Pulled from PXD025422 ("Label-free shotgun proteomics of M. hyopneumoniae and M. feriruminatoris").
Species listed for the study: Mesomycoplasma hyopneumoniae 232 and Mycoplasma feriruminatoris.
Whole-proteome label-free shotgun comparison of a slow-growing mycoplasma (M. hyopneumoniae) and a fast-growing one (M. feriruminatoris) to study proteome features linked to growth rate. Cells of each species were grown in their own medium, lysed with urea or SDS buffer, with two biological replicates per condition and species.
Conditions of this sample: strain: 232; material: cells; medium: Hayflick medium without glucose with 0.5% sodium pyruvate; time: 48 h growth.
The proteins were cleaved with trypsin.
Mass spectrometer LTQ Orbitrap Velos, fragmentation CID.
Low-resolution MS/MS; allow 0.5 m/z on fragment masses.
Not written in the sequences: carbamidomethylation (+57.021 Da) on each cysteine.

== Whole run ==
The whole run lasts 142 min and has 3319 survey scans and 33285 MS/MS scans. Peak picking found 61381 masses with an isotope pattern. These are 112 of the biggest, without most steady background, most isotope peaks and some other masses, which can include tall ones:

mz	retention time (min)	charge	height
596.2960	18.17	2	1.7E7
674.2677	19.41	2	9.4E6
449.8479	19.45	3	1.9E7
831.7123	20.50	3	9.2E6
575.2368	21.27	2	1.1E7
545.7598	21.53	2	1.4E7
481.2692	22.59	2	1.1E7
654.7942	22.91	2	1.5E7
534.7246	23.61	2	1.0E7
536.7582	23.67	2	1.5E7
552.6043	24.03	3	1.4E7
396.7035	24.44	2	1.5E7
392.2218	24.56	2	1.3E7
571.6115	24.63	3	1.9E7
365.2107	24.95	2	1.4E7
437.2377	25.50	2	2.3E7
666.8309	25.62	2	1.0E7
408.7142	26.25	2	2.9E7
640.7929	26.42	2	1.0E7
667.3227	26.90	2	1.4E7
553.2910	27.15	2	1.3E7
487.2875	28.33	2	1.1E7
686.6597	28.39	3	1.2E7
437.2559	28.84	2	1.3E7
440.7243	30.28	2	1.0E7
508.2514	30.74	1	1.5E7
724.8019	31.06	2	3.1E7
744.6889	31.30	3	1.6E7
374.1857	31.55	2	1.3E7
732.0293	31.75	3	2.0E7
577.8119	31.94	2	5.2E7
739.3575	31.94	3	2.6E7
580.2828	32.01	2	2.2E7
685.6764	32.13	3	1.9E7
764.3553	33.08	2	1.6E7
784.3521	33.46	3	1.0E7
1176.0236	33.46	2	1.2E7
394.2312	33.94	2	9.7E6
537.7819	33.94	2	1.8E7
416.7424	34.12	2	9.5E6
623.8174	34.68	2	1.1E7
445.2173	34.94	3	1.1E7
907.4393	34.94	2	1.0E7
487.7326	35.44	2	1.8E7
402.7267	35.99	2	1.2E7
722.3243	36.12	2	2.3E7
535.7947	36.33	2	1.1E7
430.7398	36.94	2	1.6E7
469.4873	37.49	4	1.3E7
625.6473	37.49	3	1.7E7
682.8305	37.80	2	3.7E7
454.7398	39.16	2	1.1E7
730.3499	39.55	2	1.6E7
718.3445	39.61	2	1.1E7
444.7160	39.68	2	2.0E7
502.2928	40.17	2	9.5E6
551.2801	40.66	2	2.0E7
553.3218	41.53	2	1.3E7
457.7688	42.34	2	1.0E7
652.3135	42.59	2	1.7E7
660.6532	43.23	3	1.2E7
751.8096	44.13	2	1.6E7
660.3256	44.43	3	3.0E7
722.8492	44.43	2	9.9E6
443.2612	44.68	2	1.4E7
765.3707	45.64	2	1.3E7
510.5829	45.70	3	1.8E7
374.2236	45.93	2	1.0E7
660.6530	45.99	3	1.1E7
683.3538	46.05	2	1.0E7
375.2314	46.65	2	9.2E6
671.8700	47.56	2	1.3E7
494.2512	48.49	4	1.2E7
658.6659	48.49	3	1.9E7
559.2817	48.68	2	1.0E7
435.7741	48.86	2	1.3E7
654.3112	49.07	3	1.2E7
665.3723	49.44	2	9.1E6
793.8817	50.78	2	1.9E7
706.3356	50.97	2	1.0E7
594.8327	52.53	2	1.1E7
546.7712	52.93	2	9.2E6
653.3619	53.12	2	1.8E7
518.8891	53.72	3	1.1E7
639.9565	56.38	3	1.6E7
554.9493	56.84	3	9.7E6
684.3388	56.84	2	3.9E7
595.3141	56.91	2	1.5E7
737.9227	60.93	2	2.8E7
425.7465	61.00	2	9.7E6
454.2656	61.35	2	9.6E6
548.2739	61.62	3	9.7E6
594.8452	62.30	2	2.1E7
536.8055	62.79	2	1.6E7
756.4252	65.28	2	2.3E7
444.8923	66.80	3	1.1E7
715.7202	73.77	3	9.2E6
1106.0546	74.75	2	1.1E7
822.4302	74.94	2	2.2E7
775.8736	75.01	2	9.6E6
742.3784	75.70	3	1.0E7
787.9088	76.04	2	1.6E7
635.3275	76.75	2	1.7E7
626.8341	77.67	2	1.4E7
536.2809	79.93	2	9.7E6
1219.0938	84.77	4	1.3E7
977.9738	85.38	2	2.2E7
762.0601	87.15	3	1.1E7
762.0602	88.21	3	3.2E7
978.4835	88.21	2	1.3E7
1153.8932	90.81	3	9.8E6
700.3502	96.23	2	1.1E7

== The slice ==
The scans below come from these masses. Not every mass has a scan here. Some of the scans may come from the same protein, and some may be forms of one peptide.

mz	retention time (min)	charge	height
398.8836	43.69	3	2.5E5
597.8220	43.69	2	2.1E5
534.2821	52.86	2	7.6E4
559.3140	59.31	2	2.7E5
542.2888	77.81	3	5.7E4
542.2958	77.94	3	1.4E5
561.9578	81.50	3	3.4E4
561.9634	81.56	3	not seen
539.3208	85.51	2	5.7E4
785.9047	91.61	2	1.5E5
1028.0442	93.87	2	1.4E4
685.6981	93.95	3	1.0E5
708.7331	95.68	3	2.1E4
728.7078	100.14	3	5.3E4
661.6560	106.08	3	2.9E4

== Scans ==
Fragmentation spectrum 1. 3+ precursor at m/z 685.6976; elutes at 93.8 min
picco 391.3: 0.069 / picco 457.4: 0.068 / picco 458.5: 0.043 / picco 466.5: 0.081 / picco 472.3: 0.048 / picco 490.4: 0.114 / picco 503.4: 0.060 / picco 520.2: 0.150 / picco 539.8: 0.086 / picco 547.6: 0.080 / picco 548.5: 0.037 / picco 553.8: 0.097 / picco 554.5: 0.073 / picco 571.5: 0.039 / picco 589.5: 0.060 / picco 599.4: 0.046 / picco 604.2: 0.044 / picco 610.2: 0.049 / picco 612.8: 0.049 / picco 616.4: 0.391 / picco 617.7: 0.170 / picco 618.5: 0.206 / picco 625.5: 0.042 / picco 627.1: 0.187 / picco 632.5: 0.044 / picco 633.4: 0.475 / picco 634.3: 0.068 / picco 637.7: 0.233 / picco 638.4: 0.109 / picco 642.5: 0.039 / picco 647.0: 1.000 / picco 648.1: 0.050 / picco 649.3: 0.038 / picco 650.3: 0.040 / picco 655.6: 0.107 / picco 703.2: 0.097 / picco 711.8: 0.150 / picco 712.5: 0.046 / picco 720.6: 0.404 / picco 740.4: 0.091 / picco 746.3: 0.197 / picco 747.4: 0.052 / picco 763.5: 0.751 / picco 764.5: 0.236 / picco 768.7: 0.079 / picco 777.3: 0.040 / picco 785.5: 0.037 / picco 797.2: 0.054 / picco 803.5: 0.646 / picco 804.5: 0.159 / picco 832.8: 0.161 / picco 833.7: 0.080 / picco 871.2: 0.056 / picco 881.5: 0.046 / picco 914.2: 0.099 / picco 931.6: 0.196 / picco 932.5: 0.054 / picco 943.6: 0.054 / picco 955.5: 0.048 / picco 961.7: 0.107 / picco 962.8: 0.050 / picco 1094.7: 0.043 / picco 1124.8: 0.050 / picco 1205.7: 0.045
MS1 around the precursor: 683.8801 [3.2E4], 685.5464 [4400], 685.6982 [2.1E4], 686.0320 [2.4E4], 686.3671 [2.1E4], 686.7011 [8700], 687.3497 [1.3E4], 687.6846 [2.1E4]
Top hit: KFNLLFPTYQGIIEDEK (99%)
Peak annotations:
y(3) 391.3
y(8)++ 466.5
b(4) 503.4
y(4) 520.2
b(9)-H2O++ 553.8
b(5)-NH3 599.4
b(5) 616.4
b(10)++ 627.1
y(5) 633.4
y(5) iso1 634.3
y(11)++ 647.0
b(11)++ 655.6
b(12)-H2O++ 703.2
y(12)++ 720.6
y(6) 746.3
y(6) iso1 747.4
b(6) 763.5
b(6) iso1 764.5
y(7)-H2O 785.5
y(7) 803.5
y(7) iso1 804.5
y(8) 931.6
y(8) iso1 932.5
b(8)-H2O 943.6
b(8) 961.7
b(8) iso1 962.8
y(9) 1094.7

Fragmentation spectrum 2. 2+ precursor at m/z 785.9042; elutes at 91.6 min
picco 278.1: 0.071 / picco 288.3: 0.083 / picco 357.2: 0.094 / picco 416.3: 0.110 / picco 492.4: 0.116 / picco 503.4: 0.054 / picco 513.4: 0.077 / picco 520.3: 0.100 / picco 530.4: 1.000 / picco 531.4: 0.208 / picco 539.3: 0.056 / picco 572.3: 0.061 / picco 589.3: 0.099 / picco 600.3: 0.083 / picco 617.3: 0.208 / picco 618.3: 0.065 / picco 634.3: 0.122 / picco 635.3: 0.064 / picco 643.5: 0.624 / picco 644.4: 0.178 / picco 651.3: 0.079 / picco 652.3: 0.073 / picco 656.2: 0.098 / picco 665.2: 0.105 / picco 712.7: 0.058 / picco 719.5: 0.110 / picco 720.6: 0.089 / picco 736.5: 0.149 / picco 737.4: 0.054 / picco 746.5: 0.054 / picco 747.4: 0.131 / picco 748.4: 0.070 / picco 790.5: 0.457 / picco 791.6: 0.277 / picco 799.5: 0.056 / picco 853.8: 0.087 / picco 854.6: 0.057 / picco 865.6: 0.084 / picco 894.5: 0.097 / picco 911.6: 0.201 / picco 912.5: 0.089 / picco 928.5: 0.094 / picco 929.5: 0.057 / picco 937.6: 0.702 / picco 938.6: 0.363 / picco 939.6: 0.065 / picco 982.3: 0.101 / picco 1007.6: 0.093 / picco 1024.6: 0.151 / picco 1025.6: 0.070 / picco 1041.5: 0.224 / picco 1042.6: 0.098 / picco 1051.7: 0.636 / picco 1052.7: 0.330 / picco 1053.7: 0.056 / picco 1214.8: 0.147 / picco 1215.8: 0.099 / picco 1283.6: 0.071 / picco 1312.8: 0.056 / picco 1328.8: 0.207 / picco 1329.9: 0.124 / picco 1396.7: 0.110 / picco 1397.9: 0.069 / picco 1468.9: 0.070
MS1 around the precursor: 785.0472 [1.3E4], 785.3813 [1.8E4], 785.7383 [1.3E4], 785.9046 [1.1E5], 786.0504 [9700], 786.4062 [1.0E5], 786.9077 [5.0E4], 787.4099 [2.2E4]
Top hit: IENYNFFINQLR (99%)
Peak annotations:
y(2) 288.3
b(3) 357.2
y(3) 416.3
a(4) 492.4
b(4)-NH3 503.4
y(4)-NH3 513.4
b(4) 520.3
y(4) 530.4
y(4) iso1 531.4
b(5)-NH3 617.3
b(5)-NH3 iso1 618.3
b(5) 634.3
b(5) iso1 635.3
y(5) 643.5
y(5) iso1 644.4
y(10)++ 665.2
y(6) 790.5
y(6) iso1 791.6
b(7) 928.5
b(7) iso1 929.5
y(7) 937.6
y(7) iso1 938.6
b(8)-NH3 1024.6
b(8)-NH3 iso1 1025.6
b(8) 1041.5
b(8) iso1 1042.6
y(8) 1051.7
y(8) iso1 1052.7
y(9) 1214.8
y(9) iso1 1215.8
b(10) 1283.6
y(10) 1328.8
y(10) iso1 1329.9
b(11) 1396.7
b(11) iso1 1397.9

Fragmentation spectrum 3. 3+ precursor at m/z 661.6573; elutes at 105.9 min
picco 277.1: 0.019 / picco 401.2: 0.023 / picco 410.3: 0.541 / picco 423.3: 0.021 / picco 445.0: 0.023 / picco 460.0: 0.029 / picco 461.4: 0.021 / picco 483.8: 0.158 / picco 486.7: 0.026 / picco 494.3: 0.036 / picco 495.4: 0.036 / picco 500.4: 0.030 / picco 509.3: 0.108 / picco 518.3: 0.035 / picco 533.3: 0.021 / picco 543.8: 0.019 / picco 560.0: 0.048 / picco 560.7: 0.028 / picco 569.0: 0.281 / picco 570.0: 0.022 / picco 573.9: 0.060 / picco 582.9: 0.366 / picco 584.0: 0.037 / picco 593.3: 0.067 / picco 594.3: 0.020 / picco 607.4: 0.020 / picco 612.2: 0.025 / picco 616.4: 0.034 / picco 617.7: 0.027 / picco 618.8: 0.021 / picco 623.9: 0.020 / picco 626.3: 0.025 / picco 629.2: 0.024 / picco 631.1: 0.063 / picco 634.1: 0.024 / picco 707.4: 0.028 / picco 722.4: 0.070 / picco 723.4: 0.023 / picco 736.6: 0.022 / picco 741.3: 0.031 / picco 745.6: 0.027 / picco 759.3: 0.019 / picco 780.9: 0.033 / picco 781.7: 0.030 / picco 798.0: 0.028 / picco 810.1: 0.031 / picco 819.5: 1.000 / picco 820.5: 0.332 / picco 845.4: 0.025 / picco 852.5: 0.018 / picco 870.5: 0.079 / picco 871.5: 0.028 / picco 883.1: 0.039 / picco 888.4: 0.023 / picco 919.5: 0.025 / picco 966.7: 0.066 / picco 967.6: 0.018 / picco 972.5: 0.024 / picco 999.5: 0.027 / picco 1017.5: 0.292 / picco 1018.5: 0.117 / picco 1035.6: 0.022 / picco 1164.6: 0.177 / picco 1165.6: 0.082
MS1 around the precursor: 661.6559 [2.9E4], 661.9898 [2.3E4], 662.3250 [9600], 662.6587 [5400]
Top hit: VDHLFEEFFPEVAFEK (99%)
Peak annotations:
y(7)++ 410.3
y(3) 423.3
y(8)++ 483.8
y(4) 494.3
b(8)++ 509.3
b(9)++ 582.9
y(5) 593.3
y(6) 722.4
b(6) 741.3
b(13)++ 780.9
y(7) 819.5
y(7) iso1 820.5
b(7) 870.5
b(7) iso1 871.5
y(8) 966.7
y(8) iso1 967.6
b(8)-H2O 999.5
b(8) 1017.5
b(8) iso1 1018.5
b(9) 1164.6
b(9) iso1 1165.6

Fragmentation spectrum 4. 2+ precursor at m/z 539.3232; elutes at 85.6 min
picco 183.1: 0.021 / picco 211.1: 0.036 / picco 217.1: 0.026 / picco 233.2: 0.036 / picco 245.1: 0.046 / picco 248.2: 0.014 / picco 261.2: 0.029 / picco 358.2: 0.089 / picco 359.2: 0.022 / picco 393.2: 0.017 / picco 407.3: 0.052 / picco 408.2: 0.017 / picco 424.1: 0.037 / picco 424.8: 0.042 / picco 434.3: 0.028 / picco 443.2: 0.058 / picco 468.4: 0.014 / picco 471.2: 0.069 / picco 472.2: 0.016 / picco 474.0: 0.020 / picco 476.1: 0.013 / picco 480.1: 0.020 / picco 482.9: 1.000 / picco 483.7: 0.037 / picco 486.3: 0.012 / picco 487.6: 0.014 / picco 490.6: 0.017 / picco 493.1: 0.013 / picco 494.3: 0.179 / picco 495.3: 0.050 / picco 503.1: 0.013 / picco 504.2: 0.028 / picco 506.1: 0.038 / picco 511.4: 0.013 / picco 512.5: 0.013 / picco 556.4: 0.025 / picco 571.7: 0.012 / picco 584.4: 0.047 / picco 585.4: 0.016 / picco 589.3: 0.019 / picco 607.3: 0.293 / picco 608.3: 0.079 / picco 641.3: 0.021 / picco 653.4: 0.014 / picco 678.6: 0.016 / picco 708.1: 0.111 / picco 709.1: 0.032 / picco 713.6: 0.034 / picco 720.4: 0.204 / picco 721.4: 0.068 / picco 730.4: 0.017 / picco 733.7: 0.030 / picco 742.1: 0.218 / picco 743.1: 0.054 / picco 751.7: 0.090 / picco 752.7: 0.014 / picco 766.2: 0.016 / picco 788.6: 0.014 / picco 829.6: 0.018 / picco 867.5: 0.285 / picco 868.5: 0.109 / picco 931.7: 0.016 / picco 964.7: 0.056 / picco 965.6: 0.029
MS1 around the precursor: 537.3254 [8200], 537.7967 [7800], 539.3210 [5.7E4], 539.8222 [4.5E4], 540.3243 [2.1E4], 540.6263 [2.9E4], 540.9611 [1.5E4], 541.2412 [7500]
Top hit: LPFILSPYK (99%)
Peak annotations:
a(2) 183.1
b(2) 211.1
b(3) 358.2
b(3) iso1 359.2
y(3) 407.3
y(3) iso1 408.2
y(7)++ 434.3
a(4) 443.2
b(4) 471.2
b(4) iso1 472.2
y(8)++ 482.9
y(4) 494.3
y(4) iso1 495.3
a(5) 556.4
b(5) 584.4
b(5) iso1 585.4
y(5) 607.3
y(5) iso1 608.3
y(6) 720.4
y(6) iso1 721.4
y(7) 867.5
y(7) iso1 868.5
y(8) 964.7
y(8) iso1 965.6

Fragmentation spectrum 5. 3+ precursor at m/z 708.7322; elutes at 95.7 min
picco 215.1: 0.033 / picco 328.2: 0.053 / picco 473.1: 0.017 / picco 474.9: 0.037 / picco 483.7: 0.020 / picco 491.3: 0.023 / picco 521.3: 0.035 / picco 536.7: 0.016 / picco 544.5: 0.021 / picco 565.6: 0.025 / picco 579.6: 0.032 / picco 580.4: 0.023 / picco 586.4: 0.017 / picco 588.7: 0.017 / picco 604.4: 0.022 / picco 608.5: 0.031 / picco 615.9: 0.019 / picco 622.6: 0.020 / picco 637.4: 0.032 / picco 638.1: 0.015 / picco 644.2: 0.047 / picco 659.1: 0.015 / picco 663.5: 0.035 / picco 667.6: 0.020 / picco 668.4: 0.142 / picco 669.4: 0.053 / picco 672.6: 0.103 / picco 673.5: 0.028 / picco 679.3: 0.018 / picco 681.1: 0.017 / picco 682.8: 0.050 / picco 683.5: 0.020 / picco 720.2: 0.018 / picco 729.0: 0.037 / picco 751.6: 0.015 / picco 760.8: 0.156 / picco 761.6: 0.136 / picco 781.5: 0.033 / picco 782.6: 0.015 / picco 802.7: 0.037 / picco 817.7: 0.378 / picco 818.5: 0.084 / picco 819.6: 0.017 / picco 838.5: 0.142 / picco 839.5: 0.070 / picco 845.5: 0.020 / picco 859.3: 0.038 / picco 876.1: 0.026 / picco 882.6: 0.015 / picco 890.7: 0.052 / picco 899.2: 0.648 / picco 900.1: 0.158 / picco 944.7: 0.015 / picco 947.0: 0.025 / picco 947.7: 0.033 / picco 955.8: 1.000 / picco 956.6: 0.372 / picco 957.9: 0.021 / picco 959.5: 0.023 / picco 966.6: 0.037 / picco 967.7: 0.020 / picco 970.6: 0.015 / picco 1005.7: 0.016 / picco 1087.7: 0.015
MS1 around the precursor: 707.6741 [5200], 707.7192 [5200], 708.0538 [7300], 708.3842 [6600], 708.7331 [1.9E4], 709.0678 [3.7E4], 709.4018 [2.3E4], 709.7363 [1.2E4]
Top hit: TLLYLRPETAQGIFINFK (99%)
Peak annotations:
b(2) 215.1
b(3) 328.2
b(4) 491.3
y(4) 521.3
b(9)++ 544.5
b(5) 604.4
b(11)++ 644.2
y(5) 668.4
y(5) iso1 669.4
b(12)++ 672.6
b(13)++ 729.0
y(13)++ 760.8
y(6) 781.5
y(6) iso1 782.6
b(14)++ 802.7
y(14)++ 817.7
y(7) 838.5
y(15)++ 899.2
y(16)++ 955.8
y(8) 966.6
y(8) iso1 967.7

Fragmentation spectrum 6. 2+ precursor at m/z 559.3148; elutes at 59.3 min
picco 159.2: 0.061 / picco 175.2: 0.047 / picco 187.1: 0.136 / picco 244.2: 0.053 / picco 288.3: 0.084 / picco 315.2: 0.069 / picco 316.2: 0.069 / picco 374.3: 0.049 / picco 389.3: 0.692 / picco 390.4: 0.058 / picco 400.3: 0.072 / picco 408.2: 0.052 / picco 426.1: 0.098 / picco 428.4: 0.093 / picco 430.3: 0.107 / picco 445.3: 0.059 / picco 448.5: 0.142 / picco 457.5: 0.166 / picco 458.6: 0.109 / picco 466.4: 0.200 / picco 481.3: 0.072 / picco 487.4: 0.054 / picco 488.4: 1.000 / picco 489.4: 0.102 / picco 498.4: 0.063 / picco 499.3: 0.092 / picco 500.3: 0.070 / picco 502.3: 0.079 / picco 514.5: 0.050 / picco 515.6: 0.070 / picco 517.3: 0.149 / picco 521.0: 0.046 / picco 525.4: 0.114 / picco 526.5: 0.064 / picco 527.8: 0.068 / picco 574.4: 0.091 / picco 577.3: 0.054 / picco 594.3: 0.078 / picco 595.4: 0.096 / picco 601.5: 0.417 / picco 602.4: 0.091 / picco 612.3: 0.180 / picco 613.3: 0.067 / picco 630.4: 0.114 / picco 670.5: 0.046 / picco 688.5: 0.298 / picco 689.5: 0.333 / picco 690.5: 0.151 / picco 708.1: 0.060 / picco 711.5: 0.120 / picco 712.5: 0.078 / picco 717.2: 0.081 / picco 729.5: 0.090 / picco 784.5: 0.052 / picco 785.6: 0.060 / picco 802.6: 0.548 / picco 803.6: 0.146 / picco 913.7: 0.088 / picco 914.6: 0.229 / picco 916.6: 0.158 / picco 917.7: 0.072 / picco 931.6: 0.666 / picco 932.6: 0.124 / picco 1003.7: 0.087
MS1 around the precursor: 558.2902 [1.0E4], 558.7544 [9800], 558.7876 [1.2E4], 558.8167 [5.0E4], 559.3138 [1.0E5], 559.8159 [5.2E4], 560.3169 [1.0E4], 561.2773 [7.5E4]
Top hit: SVENSIVTLR (99%)
Peak annotations:
a(2) 159.2
y(1) 175.2
b(2) 187.1
y(2) 288.3
b(3) 316.2
y(3) 389.3
y(3) iso1 390.4
b(4) 430.3
y(8)-H2O++ 457.5
y(8)++ 466.4
y(4) 488.4
y(4) iso1 489.4
b(5)-H2O 499.3
b(5) 517.3
y(5) 601.5
y(5) iso1 602.4
b(6) 630.4
y(6)-H2O 670.5
y(6) 688.5
b(7)-H2O 711.5
b(7) 729.5
y(7)-H2O 784.5
y(7)-NH3 785.6
y(7) 802.6
y(7) iso1 803.6
y(8)-NH3 914.6
y(8) 931.6
y(8) iso1 932.6

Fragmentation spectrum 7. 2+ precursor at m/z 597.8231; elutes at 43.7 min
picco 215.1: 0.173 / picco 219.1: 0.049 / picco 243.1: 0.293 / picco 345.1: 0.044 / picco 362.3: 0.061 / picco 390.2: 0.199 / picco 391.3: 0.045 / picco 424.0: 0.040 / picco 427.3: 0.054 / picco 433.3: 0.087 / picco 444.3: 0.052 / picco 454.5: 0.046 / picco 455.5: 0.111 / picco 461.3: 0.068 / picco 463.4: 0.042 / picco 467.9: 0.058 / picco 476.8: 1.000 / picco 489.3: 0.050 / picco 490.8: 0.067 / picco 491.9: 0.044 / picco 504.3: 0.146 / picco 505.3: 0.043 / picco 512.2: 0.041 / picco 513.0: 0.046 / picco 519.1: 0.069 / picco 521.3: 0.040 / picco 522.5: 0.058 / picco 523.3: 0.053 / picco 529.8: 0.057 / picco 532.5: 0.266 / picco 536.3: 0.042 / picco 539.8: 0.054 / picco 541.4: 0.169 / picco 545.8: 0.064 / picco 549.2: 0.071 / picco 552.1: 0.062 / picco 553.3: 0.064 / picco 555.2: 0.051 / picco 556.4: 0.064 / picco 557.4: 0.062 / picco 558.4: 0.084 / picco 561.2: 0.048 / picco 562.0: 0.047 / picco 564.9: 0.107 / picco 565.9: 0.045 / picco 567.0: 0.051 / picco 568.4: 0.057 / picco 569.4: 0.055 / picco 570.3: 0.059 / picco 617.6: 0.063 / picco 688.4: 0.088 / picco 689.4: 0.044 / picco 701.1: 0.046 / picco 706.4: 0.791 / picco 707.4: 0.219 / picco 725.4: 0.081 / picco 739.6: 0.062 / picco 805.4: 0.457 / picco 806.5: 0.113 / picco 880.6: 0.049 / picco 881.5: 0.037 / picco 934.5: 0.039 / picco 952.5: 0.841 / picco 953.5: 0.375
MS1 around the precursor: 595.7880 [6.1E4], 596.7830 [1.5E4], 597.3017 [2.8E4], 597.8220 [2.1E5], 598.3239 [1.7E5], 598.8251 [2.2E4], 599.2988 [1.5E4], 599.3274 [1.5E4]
Top hit: LEFVDSATGKK (99%)
Peak annotations:
a(2) 215.1
b(2) 243.1
a(3) 362.3
b(3) 390.2
b(3) iso1 391.3
y(4) 433.3
a(4) 461.3
y(9)++ 476.8
b(4) 489.3
y(5) 504.3
y(5) iso1 505.3
y(10)-H2O++ 532.5
y(10)++ 541.4
y(7)-H2O 688.4
y(7) 706.4
y(7) iso1 707.4
y(8) 805.4
y(8) iso1 806.5
y(9)-H2O 934.5
y(9) 952.5
y(9) iso1 953.5

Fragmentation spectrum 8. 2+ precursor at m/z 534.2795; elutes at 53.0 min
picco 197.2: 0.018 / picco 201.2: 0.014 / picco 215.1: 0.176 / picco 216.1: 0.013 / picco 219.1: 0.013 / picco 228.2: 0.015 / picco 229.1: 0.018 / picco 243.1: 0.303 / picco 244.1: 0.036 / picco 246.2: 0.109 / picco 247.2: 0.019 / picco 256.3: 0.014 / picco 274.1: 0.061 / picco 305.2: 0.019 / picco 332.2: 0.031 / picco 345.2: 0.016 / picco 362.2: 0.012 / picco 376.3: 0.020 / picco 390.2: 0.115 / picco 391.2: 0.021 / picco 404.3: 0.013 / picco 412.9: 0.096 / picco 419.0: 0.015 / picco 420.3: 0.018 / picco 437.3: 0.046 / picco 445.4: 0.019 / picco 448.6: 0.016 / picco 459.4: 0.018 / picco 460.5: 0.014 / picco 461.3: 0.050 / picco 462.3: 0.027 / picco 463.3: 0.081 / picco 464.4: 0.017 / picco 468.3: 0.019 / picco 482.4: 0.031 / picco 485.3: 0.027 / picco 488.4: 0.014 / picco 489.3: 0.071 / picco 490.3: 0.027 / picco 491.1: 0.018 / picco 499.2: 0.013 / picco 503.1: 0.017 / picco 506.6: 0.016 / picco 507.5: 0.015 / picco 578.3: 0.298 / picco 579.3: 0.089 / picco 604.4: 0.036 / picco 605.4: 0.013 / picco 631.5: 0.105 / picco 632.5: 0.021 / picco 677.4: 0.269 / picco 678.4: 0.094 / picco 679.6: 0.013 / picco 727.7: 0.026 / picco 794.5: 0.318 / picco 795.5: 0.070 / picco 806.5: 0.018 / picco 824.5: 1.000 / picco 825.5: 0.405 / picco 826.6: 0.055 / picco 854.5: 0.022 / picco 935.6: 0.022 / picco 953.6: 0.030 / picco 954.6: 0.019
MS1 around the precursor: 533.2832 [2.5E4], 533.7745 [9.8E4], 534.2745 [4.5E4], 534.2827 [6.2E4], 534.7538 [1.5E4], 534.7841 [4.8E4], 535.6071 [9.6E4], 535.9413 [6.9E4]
Top hit: LEFVDSATGK selected as M+1 (99%)
Peak annotations:
a(2) 215.1
b(2) 243.1
b(3) 390.2
b(3) iso1 391.2
y(8)++ 412.9
a(4) 461.3
y(5) 463.3
y(5) iso1 464.4
b(4) 489.3
b(4) iso1 490.3
y(6) 578.3
y(6) iso1 579.3
b(5) 604.4
b(5) iso1 605.4
y(7) 677.4
y(7) iso1 678.4
y(8) 824.5
y(8) iso1 825.5
y(9)-H2O 935.6
y(9) 953.6
y(9) iso1 954.6

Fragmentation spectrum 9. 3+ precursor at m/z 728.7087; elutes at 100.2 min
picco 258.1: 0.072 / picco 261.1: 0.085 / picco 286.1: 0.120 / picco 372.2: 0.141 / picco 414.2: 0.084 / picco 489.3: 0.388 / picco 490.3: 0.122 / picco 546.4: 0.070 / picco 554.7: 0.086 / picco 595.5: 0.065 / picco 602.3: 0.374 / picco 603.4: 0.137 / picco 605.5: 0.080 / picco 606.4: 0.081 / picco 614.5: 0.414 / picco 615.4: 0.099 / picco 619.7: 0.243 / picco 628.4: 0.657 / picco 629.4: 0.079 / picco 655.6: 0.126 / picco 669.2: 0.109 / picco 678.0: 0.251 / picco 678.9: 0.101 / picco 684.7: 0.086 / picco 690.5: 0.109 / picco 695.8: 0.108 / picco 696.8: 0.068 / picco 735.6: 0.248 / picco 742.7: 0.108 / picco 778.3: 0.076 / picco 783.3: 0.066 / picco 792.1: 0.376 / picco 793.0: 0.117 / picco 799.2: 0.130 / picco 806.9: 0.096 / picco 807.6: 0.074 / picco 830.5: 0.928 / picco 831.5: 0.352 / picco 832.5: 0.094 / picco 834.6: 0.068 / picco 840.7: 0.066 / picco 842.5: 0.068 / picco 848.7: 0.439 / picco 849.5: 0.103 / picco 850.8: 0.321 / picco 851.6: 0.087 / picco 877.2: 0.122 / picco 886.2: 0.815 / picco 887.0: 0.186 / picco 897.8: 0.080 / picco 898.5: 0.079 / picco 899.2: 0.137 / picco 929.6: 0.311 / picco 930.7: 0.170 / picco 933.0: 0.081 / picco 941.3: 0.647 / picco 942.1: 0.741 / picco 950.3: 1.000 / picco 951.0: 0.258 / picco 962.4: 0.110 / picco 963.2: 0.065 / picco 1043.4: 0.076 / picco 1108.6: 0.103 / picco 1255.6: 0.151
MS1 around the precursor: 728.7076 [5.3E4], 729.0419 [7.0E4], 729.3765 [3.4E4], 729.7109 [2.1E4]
Top hit: VWQASGHLDNFVDLLVENK (99%)
Peak annotations:
a(2) 258.1
y(2) 261.1
b(2) 286.1
y(3)-H2O 372.2
b(3) 414.2
y(4) 489.3
y(4) iso1 490.3
b(10)++ 554.7
y(5) 602.3
y(5) iso1 603.4
b(11)++ 628.4
b(6) 629.4
b(12)++ 678.0
y(18)+++ 695.8
b(13)++ 735.6
y(13)++ 778.3
b(14)++ 792.1
y(14)++ 806.9
y(7) 830.5
y(7) iso1 831.5
b(15)++ 848.7
y(15)++ 850.8
y(16)-H2O++ 877.2
y(16)++ 886.2
y(8) 929.6
y(8) iso1 930.7
y(17)++ 950.3
b(17)++ 962.4
y(18)++ 1043.4
b(10) 1108.6
b(11) 1255.6

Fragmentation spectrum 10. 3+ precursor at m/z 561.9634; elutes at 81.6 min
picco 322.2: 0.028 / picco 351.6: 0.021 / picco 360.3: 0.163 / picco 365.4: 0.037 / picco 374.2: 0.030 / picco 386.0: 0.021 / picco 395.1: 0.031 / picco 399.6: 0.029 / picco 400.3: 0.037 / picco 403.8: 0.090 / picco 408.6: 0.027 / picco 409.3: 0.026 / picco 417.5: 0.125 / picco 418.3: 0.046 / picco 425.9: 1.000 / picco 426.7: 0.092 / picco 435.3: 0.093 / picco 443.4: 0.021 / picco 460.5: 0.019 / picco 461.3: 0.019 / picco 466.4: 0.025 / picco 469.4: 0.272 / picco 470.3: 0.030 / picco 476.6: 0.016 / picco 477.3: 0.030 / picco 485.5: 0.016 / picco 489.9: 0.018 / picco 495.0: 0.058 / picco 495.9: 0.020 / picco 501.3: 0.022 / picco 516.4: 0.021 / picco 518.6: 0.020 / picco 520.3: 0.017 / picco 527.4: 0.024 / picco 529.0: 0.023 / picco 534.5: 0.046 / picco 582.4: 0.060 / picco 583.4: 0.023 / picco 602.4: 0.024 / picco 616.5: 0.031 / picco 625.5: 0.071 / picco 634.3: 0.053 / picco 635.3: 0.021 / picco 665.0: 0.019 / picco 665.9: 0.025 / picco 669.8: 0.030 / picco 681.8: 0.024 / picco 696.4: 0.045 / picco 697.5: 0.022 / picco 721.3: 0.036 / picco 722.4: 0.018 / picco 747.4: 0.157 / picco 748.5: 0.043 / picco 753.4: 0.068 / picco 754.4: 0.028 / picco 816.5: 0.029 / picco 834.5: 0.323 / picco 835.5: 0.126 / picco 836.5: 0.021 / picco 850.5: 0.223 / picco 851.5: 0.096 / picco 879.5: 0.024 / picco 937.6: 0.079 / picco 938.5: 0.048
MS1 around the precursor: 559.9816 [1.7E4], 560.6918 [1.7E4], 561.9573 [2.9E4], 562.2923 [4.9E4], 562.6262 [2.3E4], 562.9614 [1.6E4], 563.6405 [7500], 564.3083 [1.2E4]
Top hit: SFRNEISPGNFIFR (90%)
Peak annotations:
y(2) 322.2
y(7)++ 425.9
y(3) 435.3
b(8)++ 466.4
y(8)++ 469.4
y(4) 582.4
y(4) iso1 583.4
b(5) 634.3
b(5) iso1 635.3
y(5) 696.4
y(5) iso1 697.5
b(6) 747.4
b(6) iso1 748.5
y(6) 753.4
y(6) iso1 754.4
b(7) 834.5
b(7) iso1 835.5
y(7) 850.5
y(7) iso1 851.5
y(8) 937.6
y(8) iso1 938.5

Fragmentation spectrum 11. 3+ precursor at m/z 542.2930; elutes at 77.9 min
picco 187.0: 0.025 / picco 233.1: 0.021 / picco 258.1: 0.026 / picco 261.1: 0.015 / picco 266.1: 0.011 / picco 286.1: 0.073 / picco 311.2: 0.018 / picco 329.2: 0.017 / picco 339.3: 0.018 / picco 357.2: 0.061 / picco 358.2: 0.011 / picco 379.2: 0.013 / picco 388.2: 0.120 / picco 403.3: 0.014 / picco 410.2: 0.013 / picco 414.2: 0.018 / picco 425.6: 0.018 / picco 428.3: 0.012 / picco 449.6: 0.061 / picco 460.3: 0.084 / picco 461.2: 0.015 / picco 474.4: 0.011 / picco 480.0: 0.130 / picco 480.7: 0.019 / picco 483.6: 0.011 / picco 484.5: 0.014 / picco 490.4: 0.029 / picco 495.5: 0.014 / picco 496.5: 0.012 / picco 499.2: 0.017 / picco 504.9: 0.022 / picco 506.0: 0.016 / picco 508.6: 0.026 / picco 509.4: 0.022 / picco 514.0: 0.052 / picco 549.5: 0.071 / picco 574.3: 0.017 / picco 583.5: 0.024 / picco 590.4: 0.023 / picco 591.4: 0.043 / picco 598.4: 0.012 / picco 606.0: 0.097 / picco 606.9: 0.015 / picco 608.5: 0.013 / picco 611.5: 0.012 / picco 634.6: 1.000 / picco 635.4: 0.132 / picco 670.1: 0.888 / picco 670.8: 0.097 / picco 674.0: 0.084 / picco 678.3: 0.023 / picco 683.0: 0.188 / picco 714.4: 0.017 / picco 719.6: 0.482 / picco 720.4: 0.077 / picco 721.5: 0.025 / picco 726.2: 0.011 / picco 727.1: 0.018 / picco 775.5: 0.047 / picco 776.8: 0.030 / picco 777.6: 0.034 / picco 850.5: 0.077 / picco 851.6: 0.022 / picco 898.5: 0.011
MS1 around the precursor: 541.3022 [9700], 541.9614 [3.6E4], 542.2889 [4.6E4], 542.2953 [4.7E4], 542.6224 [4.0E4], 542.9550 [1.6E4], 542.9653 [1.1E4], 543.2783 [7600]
Top hit: FLPHIIEPSMGLDR (90%)
Peak annotations:
a(2) 233.1
y(7)++ 388.2
y(4) 460.3
y(4) iso1 461.2
b(10)++ 583.5
b(5)-H2O 590.4
y(5) 591.4
y(11)++ 634.6
y(12)-H2O++ 674.0
y(6) 678.3
y(12)++ 683.0
y(7) 775.5
b(7) 850.5
b(7) iso1 851.6

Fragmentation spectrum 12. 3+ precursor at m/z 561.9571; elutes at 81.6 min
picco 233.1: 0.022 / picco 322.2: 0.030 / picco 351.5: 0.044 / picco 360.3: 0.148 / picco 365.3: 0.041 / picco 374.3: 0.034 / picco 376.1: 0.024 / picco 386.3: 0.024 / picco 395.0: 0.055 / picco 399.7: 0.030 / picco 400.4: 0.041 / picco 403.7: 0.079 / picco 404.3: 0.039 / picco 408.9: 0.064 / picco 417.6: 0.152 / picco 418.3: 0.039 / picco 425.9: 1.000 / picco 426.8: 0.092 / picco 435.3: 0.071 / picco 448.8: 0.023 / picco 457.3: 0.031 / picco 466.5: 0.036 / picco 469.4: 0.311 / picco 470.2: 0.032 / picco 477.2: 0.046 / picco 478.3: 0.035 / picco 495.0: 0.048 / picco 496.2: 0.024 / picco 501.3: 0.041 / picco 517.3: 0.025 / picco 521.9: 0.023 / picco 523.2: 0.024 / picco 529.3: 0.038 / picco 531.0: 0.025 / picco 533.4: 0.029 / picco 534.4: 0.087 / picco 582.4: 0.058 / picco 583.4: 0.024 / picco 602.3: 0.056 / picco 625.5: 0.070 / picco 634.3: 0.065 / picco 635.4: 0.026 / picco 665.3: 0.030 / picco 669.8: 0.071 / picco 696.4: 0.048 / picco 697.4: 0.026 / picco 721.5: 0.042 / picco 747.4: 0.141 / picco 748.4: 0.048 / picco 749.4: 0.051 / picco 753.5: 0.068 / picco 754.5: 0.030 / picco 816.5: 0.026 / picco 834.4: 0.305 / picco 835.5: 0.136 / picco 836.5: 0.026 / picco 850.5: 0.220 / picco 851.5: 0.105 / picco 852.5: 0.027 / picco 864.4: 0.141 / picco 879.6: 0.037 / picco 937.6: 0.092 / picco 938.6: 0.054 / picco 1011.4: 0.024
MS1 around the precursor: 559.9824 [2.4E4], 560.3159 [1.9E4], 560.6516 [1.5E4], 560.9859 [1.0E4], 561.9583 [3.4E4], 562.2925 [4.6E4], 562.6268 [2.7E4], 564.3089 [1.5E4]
Same precursor as scan 10 and at about the same time. Recurring here: scan 10's y(3), y(4), y(5), y(6), y(7), y(7)++, y(8) and y(8)++.
Top hit: SFRNEISPGNFIFR (99%)
Peak annotations:
y(2) 322.2
y(7)++ 425.9
y(3) 435.3
y(8)++ 469.4
y(4) 582.4
y(4) iso1 583.4
b(5) 634.3
b(5) iso1 635.4
y(5) 696.4
y(5) iso1 697.4
b(6) 747.4
b(6) iso1 748.4
y(6) 753.5
y(6) iso1 754.5
b(7)-H2O 816.5
b(7) 834.4
b(7) iso1 835.5
y(7) 850.5
y(7) iso1 851.5
y(8) 937.6
y(8) iso1 938.6

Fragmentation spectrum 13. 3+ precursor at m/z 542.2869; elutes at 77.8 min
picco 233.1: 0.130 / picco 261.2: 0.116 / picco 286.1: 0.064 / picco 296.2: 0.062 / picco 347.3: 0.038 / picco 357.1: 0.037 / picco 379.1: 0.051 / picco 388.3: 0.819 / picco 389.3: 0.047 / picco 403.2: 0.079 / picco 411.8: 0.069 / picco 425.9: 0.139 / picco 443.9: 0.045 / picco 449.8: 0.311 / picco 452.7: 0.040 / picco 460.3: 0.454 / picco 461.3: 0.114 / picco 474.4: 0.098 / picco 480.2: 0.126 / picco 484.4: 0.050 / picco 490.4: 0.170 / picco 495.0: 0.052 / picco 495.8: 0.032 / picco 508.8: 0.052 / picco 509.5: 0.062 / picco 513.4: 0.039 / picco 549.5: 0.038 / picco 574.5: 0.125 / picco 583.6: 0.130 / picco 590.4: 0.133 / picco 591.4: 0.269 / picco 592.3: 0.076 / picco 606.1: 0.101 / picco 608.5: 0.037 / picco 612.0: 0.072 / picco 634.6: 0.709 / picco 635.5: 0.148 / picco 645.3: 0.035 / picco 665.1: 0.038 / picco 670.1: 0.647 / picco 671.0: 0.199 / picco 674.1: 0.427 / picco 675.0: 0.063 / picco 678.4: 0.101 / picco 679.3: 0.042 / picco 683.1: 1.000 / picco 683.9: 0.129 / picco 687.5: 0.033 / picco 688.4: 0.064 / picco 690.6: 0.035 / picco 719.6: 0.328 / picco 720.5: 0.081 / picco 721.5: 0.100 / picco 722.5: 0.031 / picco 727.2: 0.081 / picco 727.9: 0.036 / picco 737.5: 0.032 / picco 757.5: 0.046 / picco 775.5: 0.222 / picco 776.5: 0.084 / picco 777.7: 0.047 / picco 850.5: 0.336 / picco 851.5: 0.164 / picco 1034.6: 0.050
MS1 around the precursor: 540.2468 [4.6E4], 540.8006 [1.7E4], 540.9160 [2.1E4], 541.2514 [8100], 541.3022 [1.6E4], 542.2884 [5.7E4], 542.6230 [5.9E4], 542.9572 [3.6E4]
The same precursor as scan 11 and at about the same time. The peaks in common include scan 11's b(10)++, y(4), y(5), y(6), y(7), y(7)++, y(11)++ and y(12)++.
Top hit: FLPHIIEPSMGLDR (99%)
Peak annotations:
a(2) 233.1
b(2) 261.2
y(7)++ 388.3
y(3) 403.2
b(7)++ 425.9
y(8)++ 452.7
y(4) 460.3
y(4) iso1 461.3
b(8)++ 474.4
b(10)-H2O++ 574.5
b(10)++ 583.6
b(5)-H2O 590.4
y(5) 591.4
y(5) iso1 592.3
b(5) 608.5
b(11)++ 612.0
y(11)++ 634.6
y(12)-H2O++ 674.1
y(6) 678.4
y(6) iso1 679.3
y(12)++ 683.1
b(6) 721.5
b(6) iso1 722.5
y(7) 775.5
y(7) iso1 776.5
b(7) 850.5
b(7) iso1 851.5
b(9) 1034.6

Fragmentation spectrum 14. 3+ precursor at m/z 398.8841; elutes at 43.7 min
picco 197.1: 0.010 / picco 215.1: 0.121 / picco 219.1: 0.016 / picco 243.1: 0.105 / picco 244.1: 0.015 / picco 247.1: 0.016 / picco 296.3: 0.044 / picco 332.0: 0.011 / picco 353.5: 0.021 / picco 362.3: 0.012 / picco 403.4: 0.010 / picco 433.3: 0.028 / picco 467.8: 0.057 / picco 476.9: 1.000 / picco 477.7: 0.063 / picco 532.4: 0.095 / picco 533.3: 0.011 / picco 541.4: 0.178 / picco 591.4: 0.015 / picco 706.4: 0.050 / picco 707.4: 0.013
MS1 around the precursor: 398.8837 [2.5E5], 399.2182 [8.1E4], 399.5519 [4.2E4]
The same neutral mass as scan 7, at another charge and at about the same time. The peaks in common include that scan's b(2), y(4), y(7), y(9)++ and y(10)++.
Top hit: LEFVDSATGKK (99%)
Peak annotations:
a(2) 215.1
b(2) 243.1
y(6)++ 296.3
y(7)++ 353.5
y(4) 433.3
y(9)-H2O++ 467.8
y(9)++ 476.9
y(10)-H2O++ 532.4
y(10)++ 541.4
y(6) 591.4
y(7) 706.4
y(7) iso1 707.4

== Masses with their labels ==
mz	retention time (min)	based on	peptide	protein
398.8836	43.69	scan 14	LEFVDSATGKK	glyS
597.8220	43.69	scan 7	LEFVDSATGKK	glyS
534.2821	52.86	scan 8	LEFVDSATGK selected as M+1	glyS
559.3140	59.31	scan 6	SVENSIVTLR	glyS
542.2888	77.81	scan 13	FLPHIIEPSMGLDR	glyS
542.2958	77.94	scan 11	FLPHIIEPSMGLDR	glyS
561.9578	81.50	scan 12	SFRNEISPGNFIFR	glyS
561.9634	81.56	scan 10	SFRNEISPGNFIFR	glyS
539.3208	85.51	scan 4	LPFILSPYK	glyS
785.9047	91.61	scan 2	IENYNFFINQLR	glyS
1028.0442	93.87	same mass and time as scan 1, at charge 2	KFNLLFPTYQGIIEDEK	glyS
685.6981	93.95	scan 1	KFNLLFPTYQGIIEDEK	glyS
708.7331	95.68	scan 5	TLLYLRPETAQGIFINFK	glyS
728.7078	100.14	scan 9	VWQASGHLDNFVDLLVENK	glyS
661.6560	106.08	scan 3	VDHLFEEFFPEVAFEK	glyS

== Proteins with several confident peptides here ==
- Scans 1, 2, 3, 4, 5, 6, 7, 8, 9, 10, 11, 12, 13 and 14: 11 peptides of glycine--tRNA ligase (glyS, Q601Z0, Mesomycoplasma hyopneumoniae). These scans cover residues 4-15, 75-93, 101-116, 144-178, 198-211, 307-331, 354-362 and 420-429 of its 455 residues.